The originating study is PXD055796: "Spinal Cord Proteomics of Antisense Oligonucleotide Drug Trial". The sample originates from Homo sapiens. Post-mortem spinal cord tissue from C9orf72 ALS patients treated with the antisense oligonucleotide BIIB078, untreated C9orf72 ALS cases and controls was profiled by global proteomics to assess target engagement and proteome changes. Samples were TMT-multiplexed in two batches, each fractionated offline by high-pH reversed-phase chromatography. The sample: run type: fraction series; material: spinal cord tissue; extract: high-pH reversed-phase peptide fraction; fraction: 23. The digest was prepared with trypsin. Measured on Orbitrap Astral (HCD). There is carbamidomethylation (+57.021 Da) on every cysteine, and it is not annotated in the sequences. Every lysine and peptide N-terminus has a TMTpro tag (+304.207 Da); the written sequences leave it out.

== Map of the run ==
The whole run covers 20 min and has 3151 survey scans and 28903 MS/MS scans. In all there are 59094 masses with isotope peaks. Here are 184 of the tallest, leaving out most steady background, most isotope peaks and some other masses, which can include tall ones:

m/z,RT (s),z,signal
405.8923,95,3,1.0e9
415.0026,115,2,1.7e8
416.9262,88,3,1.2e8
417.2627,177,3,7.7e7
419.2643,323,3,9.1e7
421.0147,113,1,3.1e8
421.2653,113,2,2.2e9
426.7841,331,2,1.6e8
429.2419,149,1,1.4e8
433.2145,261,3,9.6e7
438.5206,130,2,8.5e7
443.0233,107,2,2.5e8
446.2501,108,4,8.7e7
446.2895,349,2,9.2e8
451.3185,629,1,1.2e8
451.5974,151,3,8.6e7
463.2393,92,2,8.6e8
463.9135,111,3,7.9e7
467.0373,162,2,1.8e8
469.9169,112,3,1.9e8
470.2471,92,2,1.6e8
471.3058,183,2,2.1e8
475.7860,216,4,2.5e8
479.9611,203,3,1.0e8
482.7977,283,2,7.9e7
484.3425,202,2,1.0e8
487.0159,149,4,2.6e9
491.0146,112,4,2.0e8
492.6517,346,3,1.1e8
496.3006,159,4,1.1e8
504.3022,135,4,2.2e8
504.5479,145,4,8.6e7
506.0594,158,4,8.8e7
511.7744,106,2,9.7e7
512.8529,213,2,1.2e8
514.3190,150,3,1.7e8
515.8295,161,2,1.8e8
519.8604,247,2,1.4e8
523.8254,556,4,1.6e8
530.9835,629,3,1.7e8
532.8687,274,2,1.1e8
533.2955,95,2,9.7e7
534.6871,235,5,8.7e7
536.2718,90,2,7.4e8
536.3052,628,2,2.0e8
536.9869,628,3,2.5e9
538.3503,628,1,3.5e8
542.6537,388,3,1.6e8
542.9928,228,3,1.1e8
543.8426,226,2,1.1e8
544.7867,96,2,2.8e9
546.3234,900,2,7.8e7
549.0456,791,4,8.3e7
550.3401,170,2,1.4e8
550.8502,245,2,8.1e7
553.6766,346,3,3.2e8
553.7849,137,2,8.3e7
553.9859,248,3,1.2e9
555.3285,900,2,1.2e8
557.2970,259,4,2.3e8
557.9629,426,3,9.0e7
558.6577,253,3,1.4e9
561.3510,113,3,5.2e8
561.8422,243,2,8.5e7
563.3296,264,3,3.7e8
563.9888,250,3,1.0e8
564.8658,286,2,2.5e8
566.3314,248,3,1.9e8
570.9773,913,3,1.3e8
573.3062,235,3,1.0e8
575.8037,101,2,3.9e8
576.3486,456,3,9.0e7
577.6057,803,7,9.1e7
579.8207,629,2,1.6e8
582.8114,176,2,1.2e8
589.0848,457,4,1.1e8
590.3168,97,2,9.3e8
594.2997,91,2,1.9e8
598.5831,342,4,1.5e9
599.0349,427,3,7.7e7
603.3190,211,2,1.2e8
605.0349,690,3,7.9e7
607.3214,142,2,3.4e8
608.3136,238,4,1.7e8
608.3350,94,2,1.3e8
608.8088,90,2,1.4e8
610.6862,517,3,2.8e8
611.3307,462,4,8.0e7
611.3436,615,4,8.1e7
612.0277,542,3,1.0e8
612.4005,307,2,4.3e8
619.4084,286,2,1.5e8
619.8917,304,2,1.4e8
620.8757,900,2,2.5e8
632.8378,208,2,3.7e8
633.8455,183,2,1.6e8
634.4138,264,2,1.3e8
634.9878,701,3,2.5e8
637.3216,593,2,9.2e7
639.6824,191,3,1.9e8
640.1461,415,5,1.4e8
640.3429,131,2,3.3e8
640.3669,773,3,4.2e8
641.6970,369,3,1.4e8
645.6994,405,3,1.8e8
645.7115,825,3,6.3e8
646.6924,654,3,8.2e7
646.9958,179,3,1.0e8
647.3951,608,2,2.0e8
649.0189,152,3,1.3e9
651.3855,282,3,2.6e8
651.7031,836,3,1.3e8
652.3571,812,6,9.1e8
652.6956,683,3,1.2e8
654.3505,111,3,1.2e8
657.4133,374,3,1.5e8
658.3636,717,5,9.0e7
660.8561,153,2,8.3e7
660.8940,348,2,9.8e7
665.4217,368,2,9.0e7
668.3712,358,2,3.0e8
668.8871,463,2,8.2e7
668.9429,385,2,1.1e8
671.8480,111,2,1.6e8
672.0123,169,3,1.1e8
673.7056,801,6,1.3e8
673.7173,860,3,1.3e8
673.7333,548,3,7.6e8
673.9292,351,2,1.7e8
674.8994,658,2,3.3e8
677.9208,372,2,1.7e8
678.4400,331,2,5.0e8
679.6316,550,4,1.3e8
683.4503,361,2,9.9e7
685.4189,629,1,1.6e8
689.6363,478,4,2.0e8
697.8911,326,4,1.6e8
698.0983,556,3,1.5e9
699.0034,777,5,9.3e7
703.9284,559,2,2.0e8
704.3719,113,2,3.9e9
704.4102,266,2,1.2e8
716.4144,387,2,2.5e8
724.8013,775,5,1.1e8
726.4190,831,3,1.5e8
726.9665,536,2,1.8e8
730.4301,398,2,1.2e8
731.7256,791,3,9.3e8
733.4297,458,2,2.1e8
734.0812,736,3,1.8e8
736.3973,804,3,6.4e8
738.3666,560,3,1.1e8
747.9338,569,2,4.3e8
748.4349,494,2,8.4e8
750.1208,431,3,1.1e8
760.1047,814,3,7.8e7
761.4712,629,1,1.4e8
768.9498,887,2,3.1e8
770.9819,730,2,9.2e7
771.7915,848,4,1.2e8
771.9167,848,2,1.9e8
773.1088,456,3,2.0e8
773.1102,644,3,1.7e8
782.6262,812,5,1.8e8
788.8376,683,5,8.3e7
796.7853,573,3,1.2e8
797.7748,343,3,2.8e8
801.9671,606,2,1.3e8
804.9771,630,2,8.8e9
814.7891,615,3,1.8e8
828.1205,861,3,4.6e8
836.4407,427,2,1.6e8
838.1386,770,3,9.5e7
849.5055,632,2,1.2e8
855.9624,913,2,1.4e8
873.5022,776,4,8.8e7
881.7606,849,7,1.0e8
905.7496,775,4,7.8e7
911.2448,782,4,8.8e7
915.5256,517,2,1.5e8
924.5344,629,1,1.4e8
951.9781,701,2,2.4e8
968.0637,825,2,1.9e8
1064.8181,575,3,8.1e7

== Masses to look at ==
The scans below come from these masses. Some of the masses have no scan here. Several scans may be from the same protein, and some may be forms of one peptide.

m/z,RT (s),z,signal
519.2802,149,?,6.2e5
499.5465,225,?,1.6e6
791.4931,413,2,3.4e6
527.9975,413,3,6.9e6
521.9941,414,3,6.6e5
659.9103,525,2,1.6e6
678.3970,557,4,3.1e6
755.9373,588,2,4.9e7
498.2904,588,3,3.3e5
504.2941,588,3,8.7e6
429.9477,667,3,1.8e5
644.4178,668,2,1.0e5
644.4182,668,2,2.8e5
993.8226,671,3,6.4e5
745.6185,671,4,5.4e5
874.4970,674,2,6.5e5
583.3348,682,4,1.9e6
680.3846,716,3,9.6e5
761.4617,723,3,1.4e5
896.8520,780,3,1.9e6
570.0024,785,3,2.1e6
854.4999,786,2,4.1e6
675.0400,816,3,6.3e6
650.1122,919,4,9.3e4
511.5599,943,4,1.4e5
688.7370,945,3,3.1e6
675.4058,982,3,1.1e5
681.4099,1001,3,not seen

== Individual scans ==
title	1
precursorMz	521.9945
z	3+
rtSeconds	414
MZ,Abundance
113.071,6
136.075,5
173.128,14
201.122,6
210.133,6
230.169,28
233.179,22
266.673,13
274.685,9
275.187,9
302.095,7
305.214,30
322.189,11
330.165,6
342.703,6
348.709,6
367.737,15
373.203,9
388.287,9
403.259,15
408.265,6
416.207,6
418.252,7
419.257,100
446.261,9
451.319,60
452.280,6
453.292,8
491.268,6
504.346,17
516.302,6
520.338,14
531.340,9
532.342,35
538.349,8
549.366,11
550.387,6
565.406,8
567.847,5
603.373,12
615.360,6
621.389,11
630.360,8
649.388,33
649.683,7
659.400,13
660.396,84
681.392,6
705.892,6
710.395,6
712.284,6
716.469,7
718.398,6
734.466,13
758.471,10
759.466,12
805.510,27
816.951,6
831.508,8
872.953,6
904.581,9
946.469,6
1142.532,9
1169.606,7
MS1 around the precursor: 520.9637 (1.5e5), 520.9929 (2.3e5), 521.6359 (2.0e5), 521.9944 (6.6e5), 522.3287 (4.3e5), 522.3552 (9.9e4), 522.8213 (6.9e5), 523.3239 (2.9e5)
Fragment matches:
m/z 451.319: y1 +K
m/z 520.338: y2 +S[Dehydrated]
m/z 621.389: y3 +T
m/z 734.466: y4 +L
m/z 367.737: y4²⁺
m/z 805.510: y5 +A
m/z 403.259: y5²⁺
m/z 904.581: y6 +V
m/z 419.257: b1 +N
m/z 532.342: b2 +L
m/z 660.396: b3 +Q
m/z 759.466: b4 +V
m/z 603.373: y3-H2O
m/z 716.469: y4-H2O
m/z 504.346: a2
m/z 305.214: tag ion
Interpretation: NLQVALTS[Dehydrated]K, 0.45; else NLQVALT[Dehydrated]SK, 0.45

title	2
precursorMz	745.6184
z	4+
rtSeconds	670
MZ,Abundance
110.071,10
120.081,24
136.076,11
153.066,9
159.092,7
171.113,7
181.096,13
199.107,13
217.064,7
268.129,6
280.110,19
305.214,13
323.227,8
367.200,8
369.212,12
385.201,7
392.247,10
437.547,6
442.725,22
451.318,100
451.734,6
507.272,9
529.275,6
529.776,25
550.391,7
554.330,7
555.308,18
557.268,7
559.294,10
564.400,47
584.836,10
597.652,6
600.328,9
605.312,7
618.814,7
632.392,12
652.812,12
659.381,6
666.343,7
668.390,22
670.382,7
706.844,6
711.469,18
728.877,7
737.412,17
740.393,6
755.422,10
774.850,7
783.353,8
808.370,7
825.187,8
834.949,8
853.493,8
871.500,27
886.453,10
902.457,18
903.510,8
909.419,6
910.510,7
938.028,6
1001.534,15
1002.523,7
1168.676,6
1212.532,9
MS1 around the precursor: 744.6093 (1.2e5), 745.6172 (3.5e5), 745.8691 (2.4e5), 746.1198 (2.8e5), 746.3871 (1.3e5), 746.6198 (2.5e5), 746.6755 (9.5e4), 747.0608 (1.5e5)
Fragment matches:
m/z 451.318: y1 +K
m/z 564.400: y2 +L
m/z 711.469: y3 +F
m/z 871.500: y4 +C
m/z 1168.676: y7 +PTV
m/z 584.836: y7²⁺
m/z 392.247: b1 +S
m/z 555.308: b2 +Y
m/z 668.390: b3 +L
m/z 755.422: b4 +S
m/z 902.457: b5 +M[Oxidation]
m/z 1001.534: b6 +V
m/z 853.493: y4-H2O
m/z 909.419: y13-NH3²⁺
m/z 737.412: b4-H2O
m/z 171.113: int. PT-CO
m/z 181.096: int. PT-H2O
m/z 199.107: int. PT
m/z 120.081: Imm-F
m/z 136.076: Imm-Y
m/z 305.214: tag ion
Interpretation: SYLSM[Oxidation]VGSCCTSASPTVCFLK, 0.99

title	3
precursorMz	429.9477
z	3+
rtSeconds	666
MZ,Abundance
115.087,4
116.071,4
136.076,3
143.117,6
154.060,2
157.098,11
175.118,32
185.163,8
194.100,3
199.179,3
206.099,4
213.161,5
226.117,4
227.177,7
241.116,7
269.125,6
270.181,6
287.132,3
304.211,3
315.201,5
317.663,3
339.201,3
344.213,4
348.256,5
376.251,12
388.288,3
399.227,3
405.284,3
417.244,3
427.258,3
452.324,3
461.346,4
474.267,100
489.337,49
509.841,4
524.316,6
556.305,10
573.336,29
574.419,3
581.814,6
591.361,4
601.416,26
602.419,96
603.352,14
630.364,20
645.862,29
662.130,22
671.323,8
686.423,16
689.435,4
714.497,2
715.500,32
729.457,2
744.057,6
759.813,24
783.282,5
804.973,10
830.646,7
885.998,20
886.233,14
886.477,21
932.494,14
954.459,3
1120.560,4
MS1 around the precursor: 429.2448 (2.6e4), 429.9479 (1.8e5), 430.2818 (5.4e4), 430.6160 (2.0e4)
Fragment matches:
m/z 175.118: y1 +R
m/z 417.244: y3 +LE
m/z 474.267: y4 +G
m/z 573.336: y5 +V
m/z 686.423: y6 +L
m/z 376.251: b1 +A
m/z 489.337: b2 +L
m/z 602.419: b3 +I
m/z 715.500: b4 +L
m/z 287.132: y2-NH3
m/z 399.227: y3-H2O
m/z 556.305: y5-NH3
m/z 348.256: a1
m/z 461.346: a2
m/z 574.419: a3
m/z 157.098: int. VG
m/z 185.163: int. LV-CO
m/z 199.179: int. LI-CO
m/z 213.161: int. LV
m/z 227.177: int. LI
m/z 270.181: int. LVG
Interpretation: ALILVGLER, 0.99

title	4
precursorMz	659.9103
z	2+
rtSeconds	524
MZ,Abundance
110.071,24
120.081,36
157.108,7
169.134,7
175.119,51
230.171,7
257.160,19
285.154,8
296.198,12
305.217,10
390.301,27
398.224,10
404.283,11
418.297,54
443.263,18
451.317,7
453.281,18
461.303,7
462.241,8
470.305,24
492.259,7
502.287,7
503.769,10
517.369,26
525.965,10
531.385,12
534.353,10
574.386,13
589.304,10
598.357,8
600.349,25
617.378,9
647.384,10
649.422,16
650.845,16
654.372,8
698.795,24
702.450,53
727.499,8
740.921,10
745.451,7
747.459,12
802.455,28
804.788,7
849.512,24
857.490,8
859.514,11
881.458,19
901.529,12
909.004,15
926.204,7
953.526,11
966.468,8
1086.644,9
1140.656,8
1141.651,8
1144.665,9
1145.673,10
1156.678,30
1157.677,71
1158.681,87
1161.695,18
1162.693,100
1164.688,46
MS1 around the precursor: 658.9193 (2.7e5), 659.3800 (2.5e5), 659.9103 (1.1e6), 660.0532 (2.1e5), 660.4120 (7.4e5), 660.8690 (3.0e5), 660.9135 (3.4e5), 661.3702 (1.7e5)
Fragment matches:
m/z 175.119: y1 +R
m/z 470.305: y4 +PVV
m/z 617.378: y5 +F
m/z 802.455: y7 +GQ
m/z 901.529: y8 +V
m/z 418.297: b1 +L
m/z 517.369: b2 +V
m/z 574.386: b3 +G
m/z 702.450: b4 +Q
m/z 849.512: b5 +F
m/z 157.108: y1-H2O
m/z 257.160: y2-NH3
m/z 453.281: y4-NH3
m/z 600.349: y5-NH3
m/z 390.301: a1
m/z 285.154: int. VGQ
m/z 296.198: int. PVV
m/z 443.263: int. FPVV
m/z 120.081: Imm-F
m/z 305.217: tag ion
Interpretation: LVGQFPVVR, 0.99

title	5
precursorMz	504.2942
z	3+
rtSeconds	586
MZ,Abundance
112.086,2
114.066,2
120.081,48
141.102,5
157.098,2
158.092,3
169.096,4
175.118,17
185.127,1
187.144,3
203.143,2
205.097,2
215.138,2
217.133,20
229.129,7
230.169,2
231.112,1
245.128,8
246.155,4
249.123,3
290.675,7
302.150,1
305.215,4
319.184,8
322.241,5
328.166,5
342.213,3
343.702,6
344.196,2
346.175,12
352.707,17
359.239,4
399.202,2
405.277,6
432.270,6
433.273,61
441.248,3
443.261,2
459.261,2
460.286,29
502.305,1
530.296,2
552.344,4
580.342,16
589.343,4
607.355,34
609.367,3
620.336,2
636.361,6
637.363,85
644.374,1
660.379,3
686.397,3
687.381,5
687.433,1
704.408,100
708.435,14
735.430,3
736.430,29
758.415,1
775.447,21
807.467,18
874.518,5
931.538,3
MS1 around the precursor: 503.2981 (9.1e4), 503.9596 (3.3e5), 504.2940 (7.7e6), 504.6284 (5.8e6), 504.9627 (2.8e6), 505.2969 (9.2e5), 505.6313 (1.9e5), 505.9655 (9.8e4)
Fragment matches:
m/z 175.118: y1 +R
m/z 246.155: y2 +A
m/z 359.239: y3 +I
m/z 460.286: y4 +T
m/z 607.355: y5 +F
m/z 704.408: y6 +P
m/z 352.707: y6²⁺
m/z 775.447: y7 +A
m/z 874.518: y8 +V
m/z 931.538: y9 +G
m/z 433.273: b1 +Q
m/z 580.342: b2 +F
m/z 637.363: b3 +G
m/z 736.430: b4 +V
m/z 807.467: b5 +A
m/z 158.092: y1-NH3
m/z 229.129: y2-NH3
m/z 342.213: y3-NH3
m/z 443.261: y4-NH3
m/z 589.343: y5-H2O
m/z 686.397: y6-H2O
m/z 687.381: y6-NH3
m/z 343.702: y6-H2O²⁺
m/z 344.196: y6-NH3²⁺
m/z 758.415: y7-NH3
m/z 620.336: b3-NH3
m/z 405.277: a1
m/z 552.344: a2
m/z 609.367: a3
m/z 708.435: a4
m/z 141.102: int. AP-CO
m/z 157.098: int. GV
m/z 169.096: int. AP
m/z 185.127: int. IA
m/z 187.144: int. TI-CO
m/z 205.097: int. FG
m/z 215.138: int. TI
m/z 217.133: int. PF-CO
m/z 231.112: int. FT-H2O
m/z 245.128: int. PF
m/z 249.123: int. FT
m/z 328.166: int. PFT-H2O
m/z 346.175: int. PFT
m/z 459.261: int. PFTI
m/z 530.296: int. PFTIA
m/z 112.086: Imm-R-NH3
m/z 120.081: Imm-F
m/z 305.215: tag ion
Interpretation: QFGVAPFTIAR, 0.99

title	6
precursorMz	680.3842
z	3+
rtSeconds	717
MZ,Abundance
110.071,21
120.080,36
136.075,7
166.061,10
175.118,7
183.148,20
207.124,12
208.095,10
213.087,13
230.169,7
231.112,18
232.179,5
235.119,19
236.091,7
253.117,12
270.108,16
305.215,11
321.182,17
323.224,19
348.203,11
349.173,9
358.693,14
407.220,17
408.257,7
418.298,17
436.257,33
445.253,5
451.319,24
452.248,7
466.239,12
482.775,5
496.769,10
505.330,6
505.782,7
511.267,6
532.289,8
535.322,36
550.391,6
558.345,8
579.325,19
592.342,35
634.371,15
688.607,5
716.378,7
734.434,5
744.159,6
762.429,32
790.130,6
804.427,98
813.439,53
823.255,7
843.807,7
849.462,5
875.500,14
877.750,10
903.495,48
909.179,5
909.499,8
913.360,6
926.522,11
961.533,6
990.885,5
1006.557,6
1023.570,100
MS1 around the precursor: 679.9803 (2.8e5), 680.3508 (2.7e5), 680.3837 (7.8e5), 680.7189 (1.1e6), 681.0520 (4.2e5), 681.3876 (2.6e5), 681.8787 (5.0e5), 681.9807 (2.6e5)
Fragment matches:
m/z 175.118: y1 +R
m/z 466.239: y4 +YGA
m/z 579.325: y5 +I
m/z 716.378: y6 +H
m/z 358.693: y6²⁺
m/z 813.439: y7 +P
m/z 407.220: y7²⁺
m/z 926.522: y8 +L
m/z 1023.570: y9 +P
m/z 436.257: b1 +M
m/z 535.322: b2 +V
m/z 592.342: b3 +G
m/z 804.427: b5 +PD
m/z 903.495: b6 +V
m/z 909.499: y8-NH3
m/z 1006.557: y9-NH3
m/z 408.257: a1
m/z 875.500: a6
m/z 207.124: int. PH-CO
m/z 213.087: int. PD
m/z 235.119: int. PH
m/z 270.108: int. GPD
m/z 348.203: int. LPH
m/z 445.253: int. PLPH
m/z 511.267: int. PHIY
m/z 110.071: Imm-H
m/z 136.075: Imm-Y
m/z 305.215: tag ion
Interpretation: MVGPDVIPLPHIYGAR, 0.99

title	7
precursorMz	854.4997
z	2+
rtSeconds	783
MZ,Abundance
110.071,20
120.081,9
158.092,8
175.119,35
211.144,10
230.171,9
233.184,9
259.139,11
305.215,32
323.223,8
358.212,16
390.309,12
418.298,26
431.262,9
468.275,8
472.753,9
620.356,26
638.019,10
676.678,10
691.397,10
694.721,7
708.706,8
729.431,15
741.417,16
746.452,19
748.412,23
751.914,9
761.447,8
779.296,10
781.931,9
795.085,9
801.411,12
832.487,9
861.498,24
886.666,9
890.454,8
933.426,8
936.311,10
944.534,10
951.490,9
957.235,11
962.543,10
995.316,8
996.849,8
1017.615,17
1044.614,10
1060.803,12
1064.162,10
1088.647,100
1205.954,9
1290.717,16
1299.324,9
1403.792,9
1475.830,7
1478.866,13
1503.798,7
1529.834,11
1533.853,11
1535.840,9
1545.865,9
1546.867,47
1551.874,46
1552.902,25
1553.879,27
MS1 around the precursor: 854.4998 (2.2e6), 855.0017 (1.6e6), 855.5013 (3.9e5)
Fragment matches:
m/z 175.119: y1 +R
m/z 746.452: y6
m/z 1017.615: y9 +GIT
m/z 1088.647: y10 +A
m/z 1290.717: y12 +SD
m/z 418.298: b1 +L
m/z 620.356: b3 +SD
m/z 691.397: b4 +A
m/z 748.412: b5 +G
m/z 861.498: b6 +I
m/z 962.543: b7 +T
m/z 158.092: y1-NH3
m/z 259.139: y2-NH3
m/z 729.431: y6-NH3
m/z 944.534: b7-H2O
m/z 390.309: a1
m/z 358.212: int. PLF
m/z 120.081: Imm-F
m/z 305.215: tag ion
Interpretation: LSDAGITPLFLTR, 0.99

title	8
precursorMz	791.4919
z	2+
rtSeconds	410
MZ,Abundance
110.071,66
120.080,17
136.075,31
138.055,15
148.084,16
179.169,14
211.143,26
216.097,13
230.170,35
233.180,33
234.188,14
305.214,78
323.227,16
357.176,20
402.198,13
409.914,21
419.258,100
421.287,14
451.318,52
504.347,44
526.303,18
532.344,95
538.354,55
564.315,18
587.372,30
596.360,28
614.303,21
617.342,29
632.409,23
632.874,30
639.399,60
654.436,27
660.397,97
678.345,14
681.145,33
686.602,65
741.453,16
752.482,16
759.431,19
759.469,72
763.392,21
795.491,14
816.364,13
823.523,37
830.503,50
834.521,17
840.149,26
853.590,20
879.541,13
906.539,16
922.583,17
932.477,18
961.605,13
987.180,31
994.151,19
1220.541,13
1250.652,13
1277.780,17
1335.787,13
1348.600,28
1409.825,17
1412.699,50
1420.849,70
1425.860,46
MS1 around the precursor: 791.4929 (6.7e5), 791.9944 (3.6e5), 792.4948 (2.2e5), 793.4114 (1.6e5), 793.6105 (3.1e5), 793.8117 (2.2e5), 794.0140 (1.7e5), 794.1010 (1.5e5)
Fragment matches:
m/z 451.318: y1 +K
m/z 538.354: y2 +S
m/z 639.399: y3 +T
m/z 752.482: y4 +L
m/z 823.523: y5 +A
m/z 922.583: y6 +V
m/z 419.258: b1 +N
m/z 532.344: b2 +L
m/z 660.397: b3 +Q
m/z 759.469: b4 +V
m/z 830.503: b5 +A
m/z 741.453: b4-H2O
m/z 504.347: a2
m/z 632.409: a3
m/z 305.214: tag ion
Interpretation: NLQVALTSK, 0.99

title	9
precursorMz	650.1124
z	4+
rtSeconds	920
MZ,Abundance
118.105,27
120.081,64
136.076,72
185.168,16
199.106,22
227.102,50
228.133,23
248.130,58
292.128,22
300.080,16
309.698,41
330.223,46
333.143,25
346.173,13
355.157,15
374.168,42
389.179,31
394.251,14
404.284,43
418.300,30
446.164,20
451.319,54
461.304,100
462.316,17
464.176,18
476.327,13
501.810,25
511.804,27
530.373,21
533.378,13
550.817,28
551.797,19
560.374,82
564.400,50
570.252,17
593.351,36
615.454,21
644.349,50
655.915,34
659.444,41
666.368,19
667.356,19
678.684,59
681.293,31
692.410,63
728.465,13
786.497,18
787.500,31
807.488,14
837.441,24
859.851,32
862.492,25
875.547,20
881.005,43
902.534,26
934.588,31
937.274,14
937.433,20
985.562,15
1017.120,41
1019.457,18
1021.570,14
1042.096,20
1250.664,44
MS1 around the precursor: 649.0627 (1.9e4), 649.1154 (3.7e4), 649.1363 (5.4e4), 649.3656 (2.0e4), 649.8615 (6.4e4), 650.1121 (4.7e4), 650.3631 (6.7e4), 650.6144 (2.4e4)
Fragment matches:
m/z 451.319: y1 +K
m/z 564.400: y2 +L
m/z 550.817: y6²⁺
m/z 404.284: b1 +V
m/z 461.304: b2 +G
m/z 560.374: b3 +V
m/z 659.444: b4 +V
m/z 787.500: b5 +Q
m/z 1250.664: b9
m/z 985.562: y5-H2O
m/z 374.168: int. FPE
m/z 464.176: int. FSND
m/z 120.081: Imm-F
m/z 136.076: Imm-Y
Interpretation: VGVVQFSNDVFPEFYLK selected as M+1, 0.99

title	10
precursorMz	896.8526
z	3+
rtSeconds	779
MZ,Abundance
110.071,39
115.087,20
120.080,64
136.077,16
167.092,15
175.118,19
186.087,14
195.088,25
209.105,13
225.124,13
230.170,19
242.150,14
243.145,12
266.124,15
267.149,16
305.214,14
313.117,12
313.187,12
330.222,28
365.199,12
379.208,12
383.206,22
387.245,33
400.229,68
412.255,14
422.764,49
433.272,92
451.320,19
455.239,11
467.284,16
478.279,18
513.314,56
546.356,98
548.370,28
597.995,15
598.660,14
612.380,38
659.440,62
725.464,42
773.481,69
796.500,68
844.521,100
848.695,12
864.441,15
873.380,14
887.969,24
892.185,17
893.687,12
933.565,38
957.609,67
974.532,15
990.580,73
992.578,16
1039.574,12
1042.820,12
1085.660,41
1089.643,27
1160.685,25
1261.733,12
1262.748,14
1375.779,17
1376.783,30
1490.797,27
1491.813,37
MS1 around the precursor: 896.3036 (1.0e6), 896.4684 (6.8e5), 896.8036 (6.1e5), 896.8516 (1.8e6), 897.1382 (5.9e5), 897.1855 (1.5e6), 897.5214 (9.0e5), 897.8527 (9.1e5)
Fragment matches:
m/z 175.118: y1 +R
m/z 400.229: y4 +PAG
m/z 513.314: y5 +L
m/z 612.380: y6 +V
m/z 725.464: y7 +L
m/z 796.500: y8 +A
m/z 933.565: y9 +H
m/z 467.284: y9²⁺
m/z 990.580: y10 +G
m/z 1089.643: y11 +V
m/z 1160.685: y12 +A
m/z 1261.733: y13 +T
m/z 1375.779: y14 +N
m/z 1490.797: y15 +N[Deamidated]
m/z 433.272: b1 +Q
m/z 546.356: b2 +L
m/z 659.440: b3 +I
m/z 773.481: b4 +N
m/z 844.521: b5 +A
m/z 957.609: b6 +L
m/z 1085.660: b7 +Q
m/z 383.206: y4-NH3
m/z 167.092: int. GH-CO
m/z 186.087: int. NA
m/z 195.088: int. GH
m/z 242.150: int. LQ
m/z 266.124: int. GHA
m/z 313.187: int. ALQ
m/z 379.208: int. GHAL
m/z 412.255: int. LINA
m/z 110.071: Imm-H
m/z 305.214: tag ion
m/z 1491.813: y15 M+1
Interpretation: QLINALQIN[Deamidated]NTAVGHALVLPAGR, 0.70; else QLINALQINN[Deamidated]TAVGHALVLPAGR, 0.20

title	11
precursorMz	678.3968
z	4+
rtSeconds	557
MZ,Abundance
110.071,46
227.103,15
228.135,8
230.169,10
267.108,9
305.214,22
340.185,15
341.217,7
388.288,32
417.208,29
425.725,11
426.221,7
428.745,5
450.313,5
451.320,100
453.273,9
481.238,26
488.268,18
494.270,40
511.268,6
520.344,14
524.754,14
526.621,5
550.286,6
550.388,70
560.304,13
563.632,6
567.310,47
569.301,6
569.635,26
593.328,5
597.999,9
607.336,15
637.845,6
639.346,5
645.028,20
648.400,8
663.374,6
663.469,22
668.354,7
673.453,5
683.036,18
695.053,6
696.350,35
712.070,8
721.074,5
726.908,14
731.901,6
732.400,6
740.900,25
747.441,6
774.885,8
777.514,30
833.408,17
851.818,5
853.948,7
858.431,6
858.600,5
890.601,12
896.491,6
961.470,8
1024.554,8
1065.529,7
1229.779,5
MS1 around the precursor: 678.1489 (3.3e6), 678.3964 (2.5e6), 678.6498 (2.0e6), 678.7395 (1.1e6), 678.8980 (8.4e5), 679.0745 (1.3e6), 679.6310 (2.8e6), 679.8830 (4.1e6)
Fragment matches:
m/z 451.320: y1 +K
m/z 550.388: y2 +V
m/z 663.469: y3 +L
m/z 777.514: y4 +N
m/z 890.601: y5 +L
m/z 1229.779: y8 +PEI
m/z 567.310: b2 +FD
m/z 696.350: b3 +E
m/z 833.408: b4 +H
m/z 417.208: b4²⁺
m/z 961.470: b5 +Q
m/z 481.238: b5²⁺
m/z 524.754: b6²⁺ +S
m/z 740.900: b7²⁺ +K
m/z 494.270: b7³⁺
m/z 526.621: b8³⁺ +P
m/z 853.948: b9²⁺ +E
m/z 569.635: b9³⁺
m/z 607.336: b10³⁺ +I
m/z 645.028: b11³⁺ +L
m/z 683.036: b12³⁺ +N
m/z 731.901: b7-H2O²⁺
m/z 732.400: b7-NH3²⁺
m/z 668.354: a3
m/z 227.103: int. PE
m/z 228.135: int. LN
m/z 267.108: int. EH
m/z 340.185: int. PEI
m/z 341.217: int. ILN
m/z 453.273: int. PEIL
m/z 520.344: int. SK
m/z 648.400: int. QSK
m/z 110.071: Imm-H
m/z 305.214: tag ion
Interpretation: FDEHQSKPEILNLVK selected as M+1, 0.99

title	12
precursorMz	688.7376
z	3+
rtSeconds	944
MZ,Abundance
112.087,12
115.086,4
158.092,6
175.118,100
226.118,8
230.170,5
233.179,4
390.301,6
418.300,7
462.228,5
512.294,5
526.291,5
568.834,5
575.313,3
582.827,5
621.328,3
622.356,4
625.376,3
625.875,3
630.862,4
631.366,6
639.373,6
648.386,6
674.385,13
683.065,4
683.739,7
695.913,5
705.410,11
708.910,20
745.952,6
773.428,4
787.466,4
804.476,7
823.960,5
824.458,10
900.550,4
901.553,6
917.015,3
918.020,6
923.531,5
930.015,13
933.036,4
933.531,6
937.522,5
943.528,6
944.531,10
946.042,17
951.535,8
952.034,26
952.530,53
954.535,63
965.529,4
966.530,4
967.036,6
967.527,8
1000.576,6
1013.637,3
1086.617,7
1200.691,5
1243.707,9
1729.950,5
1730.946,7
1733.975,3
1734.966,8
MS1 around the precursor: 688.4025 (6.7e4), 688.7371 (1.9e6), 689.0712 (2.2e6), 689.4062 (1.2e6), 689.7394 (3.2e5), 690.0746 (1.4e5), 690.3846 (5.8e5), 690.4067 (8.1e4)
Fragment matches: no assignments
Interpretation: no reliable match

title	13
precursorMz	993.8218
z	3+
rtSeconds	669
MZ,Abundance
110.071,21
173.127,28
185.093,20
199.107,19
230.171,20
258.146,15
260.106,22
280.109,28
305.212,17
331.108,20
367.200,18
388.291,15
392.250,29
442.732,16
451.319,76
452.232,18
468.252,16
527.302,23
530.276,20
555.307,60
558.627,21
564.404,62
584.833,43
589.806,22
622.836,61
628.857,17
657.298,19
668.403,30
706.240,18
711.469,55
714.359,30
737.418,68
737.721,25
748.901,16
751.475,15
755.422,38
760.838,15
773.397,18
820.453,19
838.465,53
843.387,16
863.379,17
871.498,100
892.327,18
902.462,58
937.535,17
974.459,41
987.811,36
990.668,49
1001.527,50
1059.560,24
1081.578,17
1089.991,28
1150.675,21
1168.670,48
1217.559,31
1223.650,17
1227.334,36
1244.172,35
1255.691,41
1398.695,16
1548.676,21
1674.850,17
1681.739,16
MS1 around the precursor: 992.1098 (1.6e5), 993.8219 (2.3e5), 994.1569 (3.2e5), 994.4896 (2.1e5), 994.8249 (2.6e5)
The same neutral mass as scan 2, in a different charge state and at about the same time. The peaks in common include that scan's b5, b6, y1, y2, y3, y4, y7 and y7²⁺.
Fragment matches:
m/z 451.319: y1 +K
m/z 564.404: y2 +L
m/z 711.469: y3 +F
m/z 871.498: y4 +C
m/z 1168.670: y7 +PTV
m/z 584.833: y7²⁺
m/z 1255.691: y8 +S
m/z 1674.850: y12
m/z 392.250: b1 +S
m/z 555.307: b2 +Y
m/z 668.403: b3 +L
m/z 755.422: b4 +S
m/z 902.462: b5 +M[Oxidation]
m/z 1001.527: b6 +V
m/z 527.302: y6-H2O²⁺
m/z 1150.675: y7-H2O
m/z 748.901: y11-H2O²⁺
m/z 737.418: b4-H2O
m/z 838.465: b5-CH4SO
m/z 937.535: b6-CH4SO
m/z 1081.578: b8-CH4SO
m/z 1548.676: b11-H2O
m/z 987.811: precursor-H2O³⁺
m/z 185.093: int. SP
m/z 199.107: int. PT
m/z 260.106: int. VC
m/z 305.212: tag ion
Interpretation: SYLSM[Oxidation]VGSCCTSASPTVCFLK, 0.99

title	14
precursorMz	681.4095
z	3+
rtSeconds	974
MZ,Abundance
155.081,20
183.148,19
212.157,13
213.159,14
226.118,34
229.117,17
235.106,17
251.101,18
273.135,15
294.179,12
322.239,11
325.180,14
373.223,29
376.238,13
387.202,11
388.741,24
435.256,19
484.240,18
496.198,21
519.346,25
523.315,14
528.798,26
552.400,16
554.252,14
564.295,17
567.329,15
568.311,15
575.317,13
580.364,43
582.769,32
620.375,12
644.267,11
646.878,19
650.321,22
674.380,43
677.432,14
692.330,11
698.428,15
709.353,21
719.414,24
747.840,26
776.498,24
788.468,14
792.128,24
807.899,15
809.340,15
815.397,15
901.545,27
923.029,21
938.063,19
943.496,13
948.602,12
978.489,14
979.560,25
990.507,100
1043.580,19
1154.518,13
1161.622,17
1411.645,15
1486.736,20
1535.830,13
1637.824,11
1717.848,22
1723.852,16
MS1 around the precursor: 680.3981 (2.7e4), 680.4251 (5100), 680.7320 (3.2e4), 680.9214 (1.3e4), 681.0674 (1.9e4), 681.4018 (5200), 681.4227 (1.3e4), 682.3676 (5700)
Fragment matches:
m/z 575.317: y5
m/z 674.380: y6 +V
m/z 519.346: b2 +IT
m/z 901.545: b6
Interpretation: ITEGVPQLLIVLTADR, 0.90

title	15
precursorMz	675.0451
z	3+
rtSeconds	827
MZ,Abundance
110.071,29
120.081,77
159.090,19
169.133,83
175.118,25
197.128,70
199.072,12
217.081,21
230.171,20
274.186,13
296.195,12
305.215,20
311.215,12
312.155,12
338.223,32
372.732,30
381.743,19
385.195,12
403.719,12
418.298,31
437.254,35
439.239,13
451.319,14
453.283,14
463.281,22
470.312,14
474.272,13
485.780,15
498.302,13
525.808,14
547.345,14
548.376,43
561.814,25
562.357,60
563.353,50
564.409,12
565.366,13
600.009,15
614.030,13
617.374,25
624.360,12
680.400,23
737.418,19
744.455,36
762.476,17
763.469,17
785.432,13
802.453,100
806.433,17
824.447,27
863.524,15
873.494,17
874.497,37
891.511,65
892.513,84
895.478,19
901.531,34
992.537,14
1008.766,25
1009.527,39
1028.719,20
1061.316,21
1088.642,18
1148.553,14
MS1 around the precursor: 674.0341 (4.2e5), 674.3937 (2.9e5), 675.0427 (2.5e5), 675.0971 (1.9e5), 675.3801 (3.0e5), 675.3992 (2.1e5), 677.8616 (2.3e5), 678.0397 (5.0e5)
Relative to scan 4, this peptide measures about 704.31 Da heavier. The peaks in common include that scan's b1, y1, y4, y5, y7 and y8.
Fragment matches:
m/z 175.118: y1 +R
m/z 274.186: y2 +V
m/z 470.312: y4 +PV
m/z 617.374: y5 +F
m/z 802.453: y7 +GQ
m/z 901.531: y8 +V
m/z 418.298: b1 +L
m/z 565.366: b2 +F
m/z 680.400: b3 +D
m/z 737.418: b4 +G
m/z 824.447: b5 +S
m/z 895.478: b6 +A
m/z 1009.527: b7 +N
m/z 453.283: y4-NH3
m/z 785.432: y7-NH3
m/z 806.433: b5-H2O
m/z 296.195: int. PVV
m/z 120.081: Imm-F
m/z 305.215: tag ion
Interpretation: LFDGSANLVGQFPVVR, 0.99

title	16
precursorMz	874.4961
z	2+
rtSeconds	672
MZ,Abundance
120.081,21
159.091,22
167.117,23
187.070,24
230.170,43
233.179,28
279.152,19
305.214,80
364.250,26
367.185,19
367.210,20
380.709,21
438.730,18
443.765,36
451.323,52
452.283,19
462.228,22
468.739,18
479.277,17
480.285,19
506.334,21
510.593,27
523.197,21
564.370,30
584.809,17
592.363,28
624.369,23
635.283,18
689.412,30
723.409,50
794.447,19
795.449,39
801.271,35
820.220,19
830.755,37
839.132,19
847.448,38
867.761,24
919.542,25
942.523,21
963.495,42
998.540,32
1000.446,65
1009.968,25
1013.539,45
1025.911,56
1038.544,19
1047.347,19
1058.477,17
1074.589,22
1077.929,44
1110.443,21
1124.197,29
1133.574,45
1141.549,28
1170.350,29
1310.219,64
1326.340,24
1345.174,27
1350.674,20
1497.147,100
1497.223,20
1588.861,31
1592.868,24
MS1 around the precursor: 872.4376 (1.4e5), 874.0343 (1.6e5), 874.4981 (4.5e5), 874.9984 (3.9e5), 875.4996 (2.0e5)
Fragment matches: no assignments
Interpretation: unknown

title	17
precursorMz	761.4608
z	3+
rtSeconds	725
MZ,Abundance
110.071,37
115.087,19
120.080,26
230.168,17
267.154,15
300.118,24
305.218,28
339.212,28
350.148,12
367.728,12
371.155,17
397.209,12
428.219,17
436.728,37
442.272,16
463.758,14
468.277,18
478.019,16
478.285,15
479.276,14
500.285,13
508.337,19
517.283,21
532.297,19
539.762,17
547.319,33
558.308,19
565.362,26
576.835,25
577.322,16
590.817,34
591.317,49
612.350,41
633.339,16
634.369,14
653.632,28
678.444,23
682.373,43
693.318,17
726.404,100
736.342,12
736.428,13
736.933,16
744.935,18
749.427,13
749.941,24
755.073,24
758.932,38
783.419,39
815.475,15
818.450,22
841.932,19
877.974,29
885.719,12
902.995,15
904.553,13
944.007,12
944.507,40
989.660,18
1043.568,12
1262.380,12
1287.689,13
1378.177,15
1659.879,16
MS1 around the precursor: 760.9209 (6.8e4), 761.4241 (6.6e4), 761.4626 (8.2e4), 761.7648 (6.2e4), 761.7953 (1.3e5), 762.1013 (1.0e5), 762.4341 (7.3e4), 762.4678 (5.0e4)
Fragment matches:
m/z 508.337: y2 +GK
m/z 565.362: y3 +G
m/z 678.444: y4 +L
m/z 989.660: y7 +VLV
m/z 818.450: b5
m/z 1043.568: b7 +PQ
m/z 590.817: b8²⁺ +H
m/z 634.369: a3
m/z 110.071: Imm-H
m/z 591.317: b8²⁺ M+1
Interpretation: IEDGVPQHLVLVLGGK, 0.90

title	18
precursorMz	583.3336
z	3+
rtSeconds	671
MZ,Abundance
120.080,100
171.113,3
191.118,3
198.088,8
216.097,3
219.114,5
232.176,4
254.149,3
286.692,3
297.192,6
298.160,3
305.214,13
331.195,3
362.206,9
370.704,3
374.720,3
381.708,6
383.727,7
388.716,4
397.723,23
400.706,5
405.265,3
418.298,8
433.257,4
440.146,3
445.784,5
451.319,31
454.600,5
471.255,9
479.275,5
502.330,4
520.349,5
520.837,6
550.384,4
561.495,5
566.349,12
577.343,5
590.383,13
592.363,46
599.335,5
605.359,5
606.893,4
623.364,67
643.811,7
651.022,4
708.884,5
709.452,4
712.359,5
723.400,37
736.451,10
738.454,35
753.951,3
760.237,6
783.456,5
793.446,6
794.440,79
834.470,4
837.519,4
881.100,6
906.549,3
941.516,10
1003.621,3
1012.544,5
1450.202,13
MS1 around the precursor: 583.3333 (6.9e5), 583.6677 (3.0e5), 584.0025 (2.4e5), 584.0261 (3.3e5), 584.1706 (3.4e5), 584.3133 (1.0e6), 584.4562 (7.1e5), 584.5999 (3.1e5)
Fragment matches:
m/z 451.319: y1 +K
m/z 566.349: y2 +N[Deamidated]
m/z 623.364: y3 +G
m/z 736.451: y4 +I
m/z 479.275: b2 +SS
m/z 592.363: b3 +I
m/z 723.400: b4 +M
m/z 794.440: b5 +A
m/z 941.516: b6 +F
m/z 1012.544: b7 +A
m/z 605.359: y3-H2O
m/z 171.113: int. IG
m/z 191.118: int. AF-CO
m/z 219.114: int. AF
m/z 120.080: Imm-F
m/z 305.214: tag ion
Interpretation: SSIMAFAIGN[Deamidated]K, 0.99

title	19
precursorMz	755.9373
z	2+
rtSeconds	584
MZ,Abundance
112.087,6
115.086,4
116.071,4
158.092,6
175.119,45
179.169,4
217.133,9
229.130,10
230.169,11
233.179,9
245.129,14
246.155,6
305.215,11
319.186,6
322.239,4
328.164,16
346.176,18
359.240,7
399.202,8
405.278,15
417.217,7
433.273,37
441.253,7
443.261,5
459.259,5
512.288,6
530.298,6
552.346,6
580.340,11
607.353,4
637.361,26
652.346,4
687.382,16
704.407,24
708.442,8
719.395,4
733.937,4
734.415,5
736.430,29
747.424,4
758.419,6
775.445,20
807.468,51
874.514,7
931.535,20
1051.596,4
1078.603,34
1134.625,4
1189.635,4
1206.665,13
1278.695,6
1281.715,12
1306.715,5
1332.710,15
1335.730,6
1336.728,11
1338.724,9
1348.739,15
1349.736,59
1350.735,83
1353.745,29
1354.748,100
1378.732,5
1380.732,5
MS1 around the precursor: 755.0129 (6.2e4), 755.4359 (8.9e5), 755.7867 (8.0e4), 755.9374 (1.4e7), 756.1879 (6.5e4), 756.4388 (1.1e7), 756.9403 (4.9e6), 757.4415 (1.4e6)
Same neutral mass as scan 5, in a different charge state and at about the same time. Recurring here: that scan's y1, y2, y3, y5, y6, y7, y8 and y9.
Fragment matches:
m/z 175.119: y1 +R
m/z 246.155: y2 +A
m/z 359.240: y3 +I
m/z 607.353: y5 +FT
m/z 704.407: y6 +P
m/z 775.445: y7 +A
m/z 874.514: y8 +V
m/z 931.535: y9 +G
m/z 1078.603: y10 +F
m/z 433.273: b1 +Q
m/z 580.340: b2 +F
m/z 637.361: b3 +G
m/z 736.430: b4 +V
m/z 807.468: b5 +A
m/z 1051.596: b7 +PF
m/z 158.092: y1-NH3
m/z 229.130: y2-NH3
m/z 443.261: y4-NH3
m/z 687.382: y6-NH3
m/z 758.419: y7-NH3
m/z 1134.625: b8-H2O
m/z 405.278: a1
m/z 552.346: a2
m/z 747.424: precursor-NH3²⁺
m/z 217.133: int. PF-CO
m/z 245.129: int. PF
m/z 328.164: int. PFT-H2O
m/z 346.176: int. PFT
m/z 459.259: int. PFTI
m/z 530.298: int. PFTIA
m/z 112.087: Imm-R-NH3
m/z 305.215: tag ion
Interpretation: QFGVAPFTIAR, 0.99

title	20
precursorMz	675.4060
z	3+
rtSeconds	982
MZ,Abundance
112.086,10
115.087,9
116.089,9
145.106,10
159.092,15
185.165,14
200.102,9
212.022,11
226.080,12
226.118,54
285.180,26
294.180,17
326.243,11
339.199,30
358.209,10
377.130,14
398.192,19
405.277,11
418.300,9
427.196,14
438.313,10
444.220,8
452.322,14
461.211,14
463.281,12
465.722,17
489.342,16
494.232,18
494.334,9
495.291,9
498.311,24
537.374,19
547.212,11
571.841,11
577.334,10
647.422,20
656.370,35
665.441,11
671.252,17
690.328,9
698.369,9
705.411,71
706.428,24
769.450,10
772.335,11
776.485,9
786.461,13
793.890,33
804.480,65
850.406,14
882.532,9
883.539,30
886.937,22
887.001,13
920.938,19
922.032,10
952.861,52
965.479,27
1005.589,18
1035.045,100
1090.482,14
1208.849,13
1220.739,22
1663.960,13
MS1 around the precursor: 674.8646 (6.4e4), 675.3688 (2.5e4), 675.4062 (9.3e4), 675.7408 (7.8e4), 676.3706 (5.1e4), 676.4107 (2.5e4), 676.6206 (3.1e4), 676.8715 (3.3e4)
Fragment matches:
m/z 444.220: y4
m/z 656.370: y6 +VL
m/z 769.450: y7 +I
m/z 882.532: y8 +L
m/z 498.311: y9²⁺ +L
m/z 1220.739: y11 +PQ
m/z 418.300: b1 +I
m/z 705.411: b4 +TEG
m/z 804.480: b5 +V
m/z 427.196: y4-NH3
m/z 786.461: b5-H2O
m/z 776.485: a5
m/z 326.243: int. LIV
m/z 112.086: Imm-R-NH3
Interpretation: ITEGVPQLLIVLT[Dehydrated]ADR, 0.50; else ITEGVPQLLIVLTAD[Dehydrated]R, 0.40

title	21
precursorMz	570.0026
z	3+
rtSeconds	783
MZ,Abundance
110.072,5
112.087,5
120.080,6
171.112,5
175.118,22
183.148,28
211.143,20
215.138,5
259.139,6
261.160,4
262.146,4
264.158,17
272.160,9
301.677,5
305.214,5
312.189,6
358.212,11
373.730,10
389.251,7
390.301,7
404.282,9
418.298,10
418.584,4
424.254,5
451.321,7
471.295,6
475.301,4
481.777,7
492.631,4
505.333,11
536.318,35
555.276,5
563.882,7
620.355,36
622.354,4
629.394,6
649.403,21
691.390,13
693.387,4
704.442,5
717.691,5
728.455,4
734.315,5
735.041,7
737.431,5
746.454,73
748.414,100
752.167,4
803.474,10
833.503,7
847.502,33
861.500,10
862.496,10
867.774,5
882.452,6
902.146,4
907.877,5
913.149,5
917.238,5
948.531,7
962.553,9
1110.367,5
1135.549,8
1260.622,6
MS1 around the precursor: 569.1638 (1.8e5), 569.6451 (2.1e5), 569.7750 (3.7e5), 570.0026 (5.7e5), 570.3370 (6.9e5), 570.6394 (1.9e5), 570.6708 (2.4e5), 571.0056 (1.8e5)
The same neutral mass as scan 7, in a different charge state and at about the same time. The peaks in common include scan 7's b1, b3, b4, b5, b6, b7, y1 and y6.
Fragment matches:
m/z 175.118: y1 +R
m/z 389.251: y3 +LT
m/z 536.318: y4 +F
m/z 649.403: y5 +L
m/z 746.454: y6 +P
m/z 373.730: y6²⁺
m/z 847.502: y7 +T
m/z 424.254: y7²⁺
m/z 418.298: b1 +L
m/z 505.333: b2 +S
m/z 620.355: b3 +D
m/z 691.390: b4 +A
m/z 748.414: b5 +G
m/z 861.500: b6 +I
m/z 962.553: b7 +T
m/z 259.139: y2-NH3
m/z 390.301: a1
m/z 833.503: a6
m/z 171.112: int. GI
m/z 183.148: int. PL-CO
m/z 211.143: int. PL
m/z 215.138: int. IT
m/z 261.160: int. LF
m/z 272.160: int. GIT
m/z 312.189: int. ITP
m/z 358.212: int. PLF
m/z 471.295: int. PLFL
m/z 112.087: Imm-R-NH3
m/z 120.080: Imm-F
m/z 305.214: tag ion
m/z 862.496: b6 M+1
Interpretation: LSDAGITPLFLTR, 0.99

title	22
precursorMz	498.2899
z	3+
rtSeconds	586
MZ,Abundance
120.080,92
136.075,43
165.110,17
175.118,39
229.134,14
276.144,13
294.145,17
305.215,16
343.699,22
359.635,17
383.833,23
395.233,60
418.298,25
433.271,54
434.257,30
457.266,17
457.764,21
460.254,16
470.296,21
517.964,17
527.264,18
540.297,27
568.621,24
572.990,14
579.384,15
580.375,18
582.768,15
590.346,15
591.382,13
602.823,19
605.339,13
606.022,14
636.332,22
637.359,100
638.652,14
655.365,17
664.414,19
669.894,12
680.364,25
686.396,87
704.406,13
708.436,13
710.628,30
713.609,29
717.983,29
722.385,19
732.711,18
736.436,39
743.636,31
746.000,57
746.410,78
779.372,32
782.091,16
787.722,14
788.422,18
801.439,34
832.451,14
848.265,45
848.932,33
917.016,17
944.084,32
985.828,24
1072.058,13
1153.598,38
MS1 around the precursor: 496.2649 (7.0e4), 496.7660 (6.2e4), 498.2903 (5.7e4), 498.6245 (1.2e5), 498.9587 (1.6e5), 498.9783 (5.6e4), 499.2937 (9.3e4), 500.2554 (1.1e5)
Relative to scan 19, this peptide measures about 18.01 Da lighter. Recurring here: that scan's b1, b3, b4 and y1. Shifted by that mass: scan 19's y6 to 686.396.
Fragment matches:
m/z 175.118: y1 +R
m/z 686.396: y6
m/z 343.699: y6²⁺
m/z 457.266: y9²⁺ +GVA
m/z 433.271: b1 +Q
m/z 637.359: b3 +FG
m/z 736.436: b4 +V
m/z 708.436: a4
m/z 120.080: Imm-F
m/z 305.215: tag ion
Interpretation: QFGVAPFT[Dehydrated]IAR, 0.85

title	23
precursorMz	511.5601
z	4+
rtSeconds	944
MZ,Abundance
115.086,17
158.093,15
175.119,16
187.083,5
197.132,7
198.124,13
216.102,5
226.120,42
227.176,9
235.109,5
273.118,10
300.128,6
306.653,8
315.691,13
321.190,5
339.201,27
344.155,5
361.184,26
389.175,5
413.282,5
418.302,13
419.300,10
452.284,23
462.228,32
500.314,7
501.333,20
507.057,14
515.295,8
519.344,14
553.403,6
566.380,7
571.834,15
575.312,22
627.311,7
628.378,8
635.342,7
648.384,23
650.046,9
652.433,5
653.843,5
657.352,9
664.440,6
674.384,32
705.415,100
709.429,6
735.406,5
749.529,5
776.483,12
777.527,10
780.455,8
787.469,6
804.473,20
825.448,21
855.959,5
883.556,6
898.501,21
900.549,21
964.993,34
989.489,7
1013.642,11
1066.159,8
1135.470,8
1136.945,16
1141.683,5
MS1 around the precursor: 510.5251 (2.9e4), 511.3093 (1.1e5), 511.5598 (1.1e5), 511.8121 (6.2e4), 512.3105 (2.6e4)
Fragment matches:
m/z 175.119: y1 +R
m/z 361.184: y3 +AD
m/z 462.228: y4 +T
m/z 575.312: y5 +L
m/z 674.384: y6 +V
m/z 787.469: y7 +I
m/z 900.549: y8 +L
m/z 1013.642: y9 +L
m/z 1141.683: y10 +Q
m/z 418.302: b1 +I
m/z 519.344: b2 +T
m/z 648.384: b3 +E
m/z 705.415: b4 +G
m/z 804.473: b5 +V
m/z 158.093: y1-NH3
m/z 273.118: y2-NH3
m/z 344.155: y3-NH3
m/z 657.352: y6-NH3
m/z 501.333: b2-H2O
m/z 776.483: a5
m/z 507.057: precursor-NH3⁴⁺
m/z 198.124: int. PQ-CO
m/z 226.120: int. PQ
m/z 227.176: int. LL
m/z 339.201: int. PQL
m/z 452.284: int. PQLL
m/z 664.440: int. PQLLIV
Interpretation: ITEGVPQLLIVLTADR selected as M+1, 0.99

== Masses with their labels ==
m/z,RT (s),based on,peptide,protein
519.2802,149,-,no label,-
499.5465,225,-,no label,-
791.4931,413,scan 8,NLQVALTSK,COL6A3
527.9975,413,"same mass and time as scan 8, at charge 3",NLQVALTSK,COL6A3
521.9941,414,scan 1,NLQVALTS[Dehydrated]K (site uncertain),COL6A3
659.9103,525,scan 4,LVGQFPVVR,COL6A3
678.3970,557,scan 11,FDEHQSKPEILNLVK selected as M+1,COL6A3
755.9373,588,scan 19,QFGVAPFTIAR,COL6A3
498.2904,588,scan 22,QFGVAPFT[Dehydrated]IAR,COL6A3
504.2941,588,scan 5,QFGVAPFTIAR,COL6A3
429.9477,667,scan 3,ALILVGLER,COL6A3
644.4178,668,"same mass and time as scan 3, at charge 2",ALILVGLER,COL6A3
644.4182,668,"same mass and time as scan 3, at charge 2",ALILVGLER,COL6A3
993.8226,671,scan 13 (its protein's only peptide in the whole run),SYLSM[Oxidation]VGSCCTSASPTVCFLK,GC (rests on one peptide)
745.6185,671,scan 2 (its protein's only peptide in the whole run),SYLSM[Oxidation]VGSCCTSASPTVCFLK,GC (rests on one peptide)
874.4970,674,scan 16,no label,-
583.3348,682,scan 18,SSIMAFAIGN[Deamidated]K,COL6A3
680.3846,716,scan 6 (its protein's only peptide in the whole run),MVGPDVIPLPHIYGAR,ENTREP1 (rests on one peptide)
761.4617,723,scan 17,IEDGVPQHLVLVLGGK,COL6A3
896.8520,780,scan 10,QLINALQIN[Deamidated]NTAVGHALVLPAGR (uncertain),COL6A3
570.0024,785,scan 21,LSDAGITPLFLTR,COL6A3
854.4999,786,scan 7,LSDAGITPLFLTR,COL6A3
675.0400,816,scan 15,LFDGSANLVGQFPVVR,COL6A3
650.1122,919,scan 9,VGVVQFSNDVFPEFYLK selected as M+1,COL6A3
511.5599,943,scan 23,ITEGVPQLLIVLTADR selected as M+1,COL6A3
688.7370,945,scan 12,no label,-
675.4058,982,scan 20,ITEGVPQLLIVLT[Dehydrated]ADR (site uncertain),COL6A3
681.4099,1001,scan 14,ITEGVPQLLIVLTADR,COL6A3

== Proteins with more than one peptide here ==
- Scans 1, 3, 4, 5, 7, 8, 9, 10, 11, 14, 15, 17, 18, 19, 20, 21, 22 and 23: 12 peptides of Collagen alpha-3(VI) chain (COL6A3, P12111). These scans cover residues 575-585, 841-856, 890-904, 1128-1143, 1361-1371, 1475-1491, 1536-1551, 1976-1984, 2475-2483, 2533-2545 and 2550-2572 of its 3177 residues.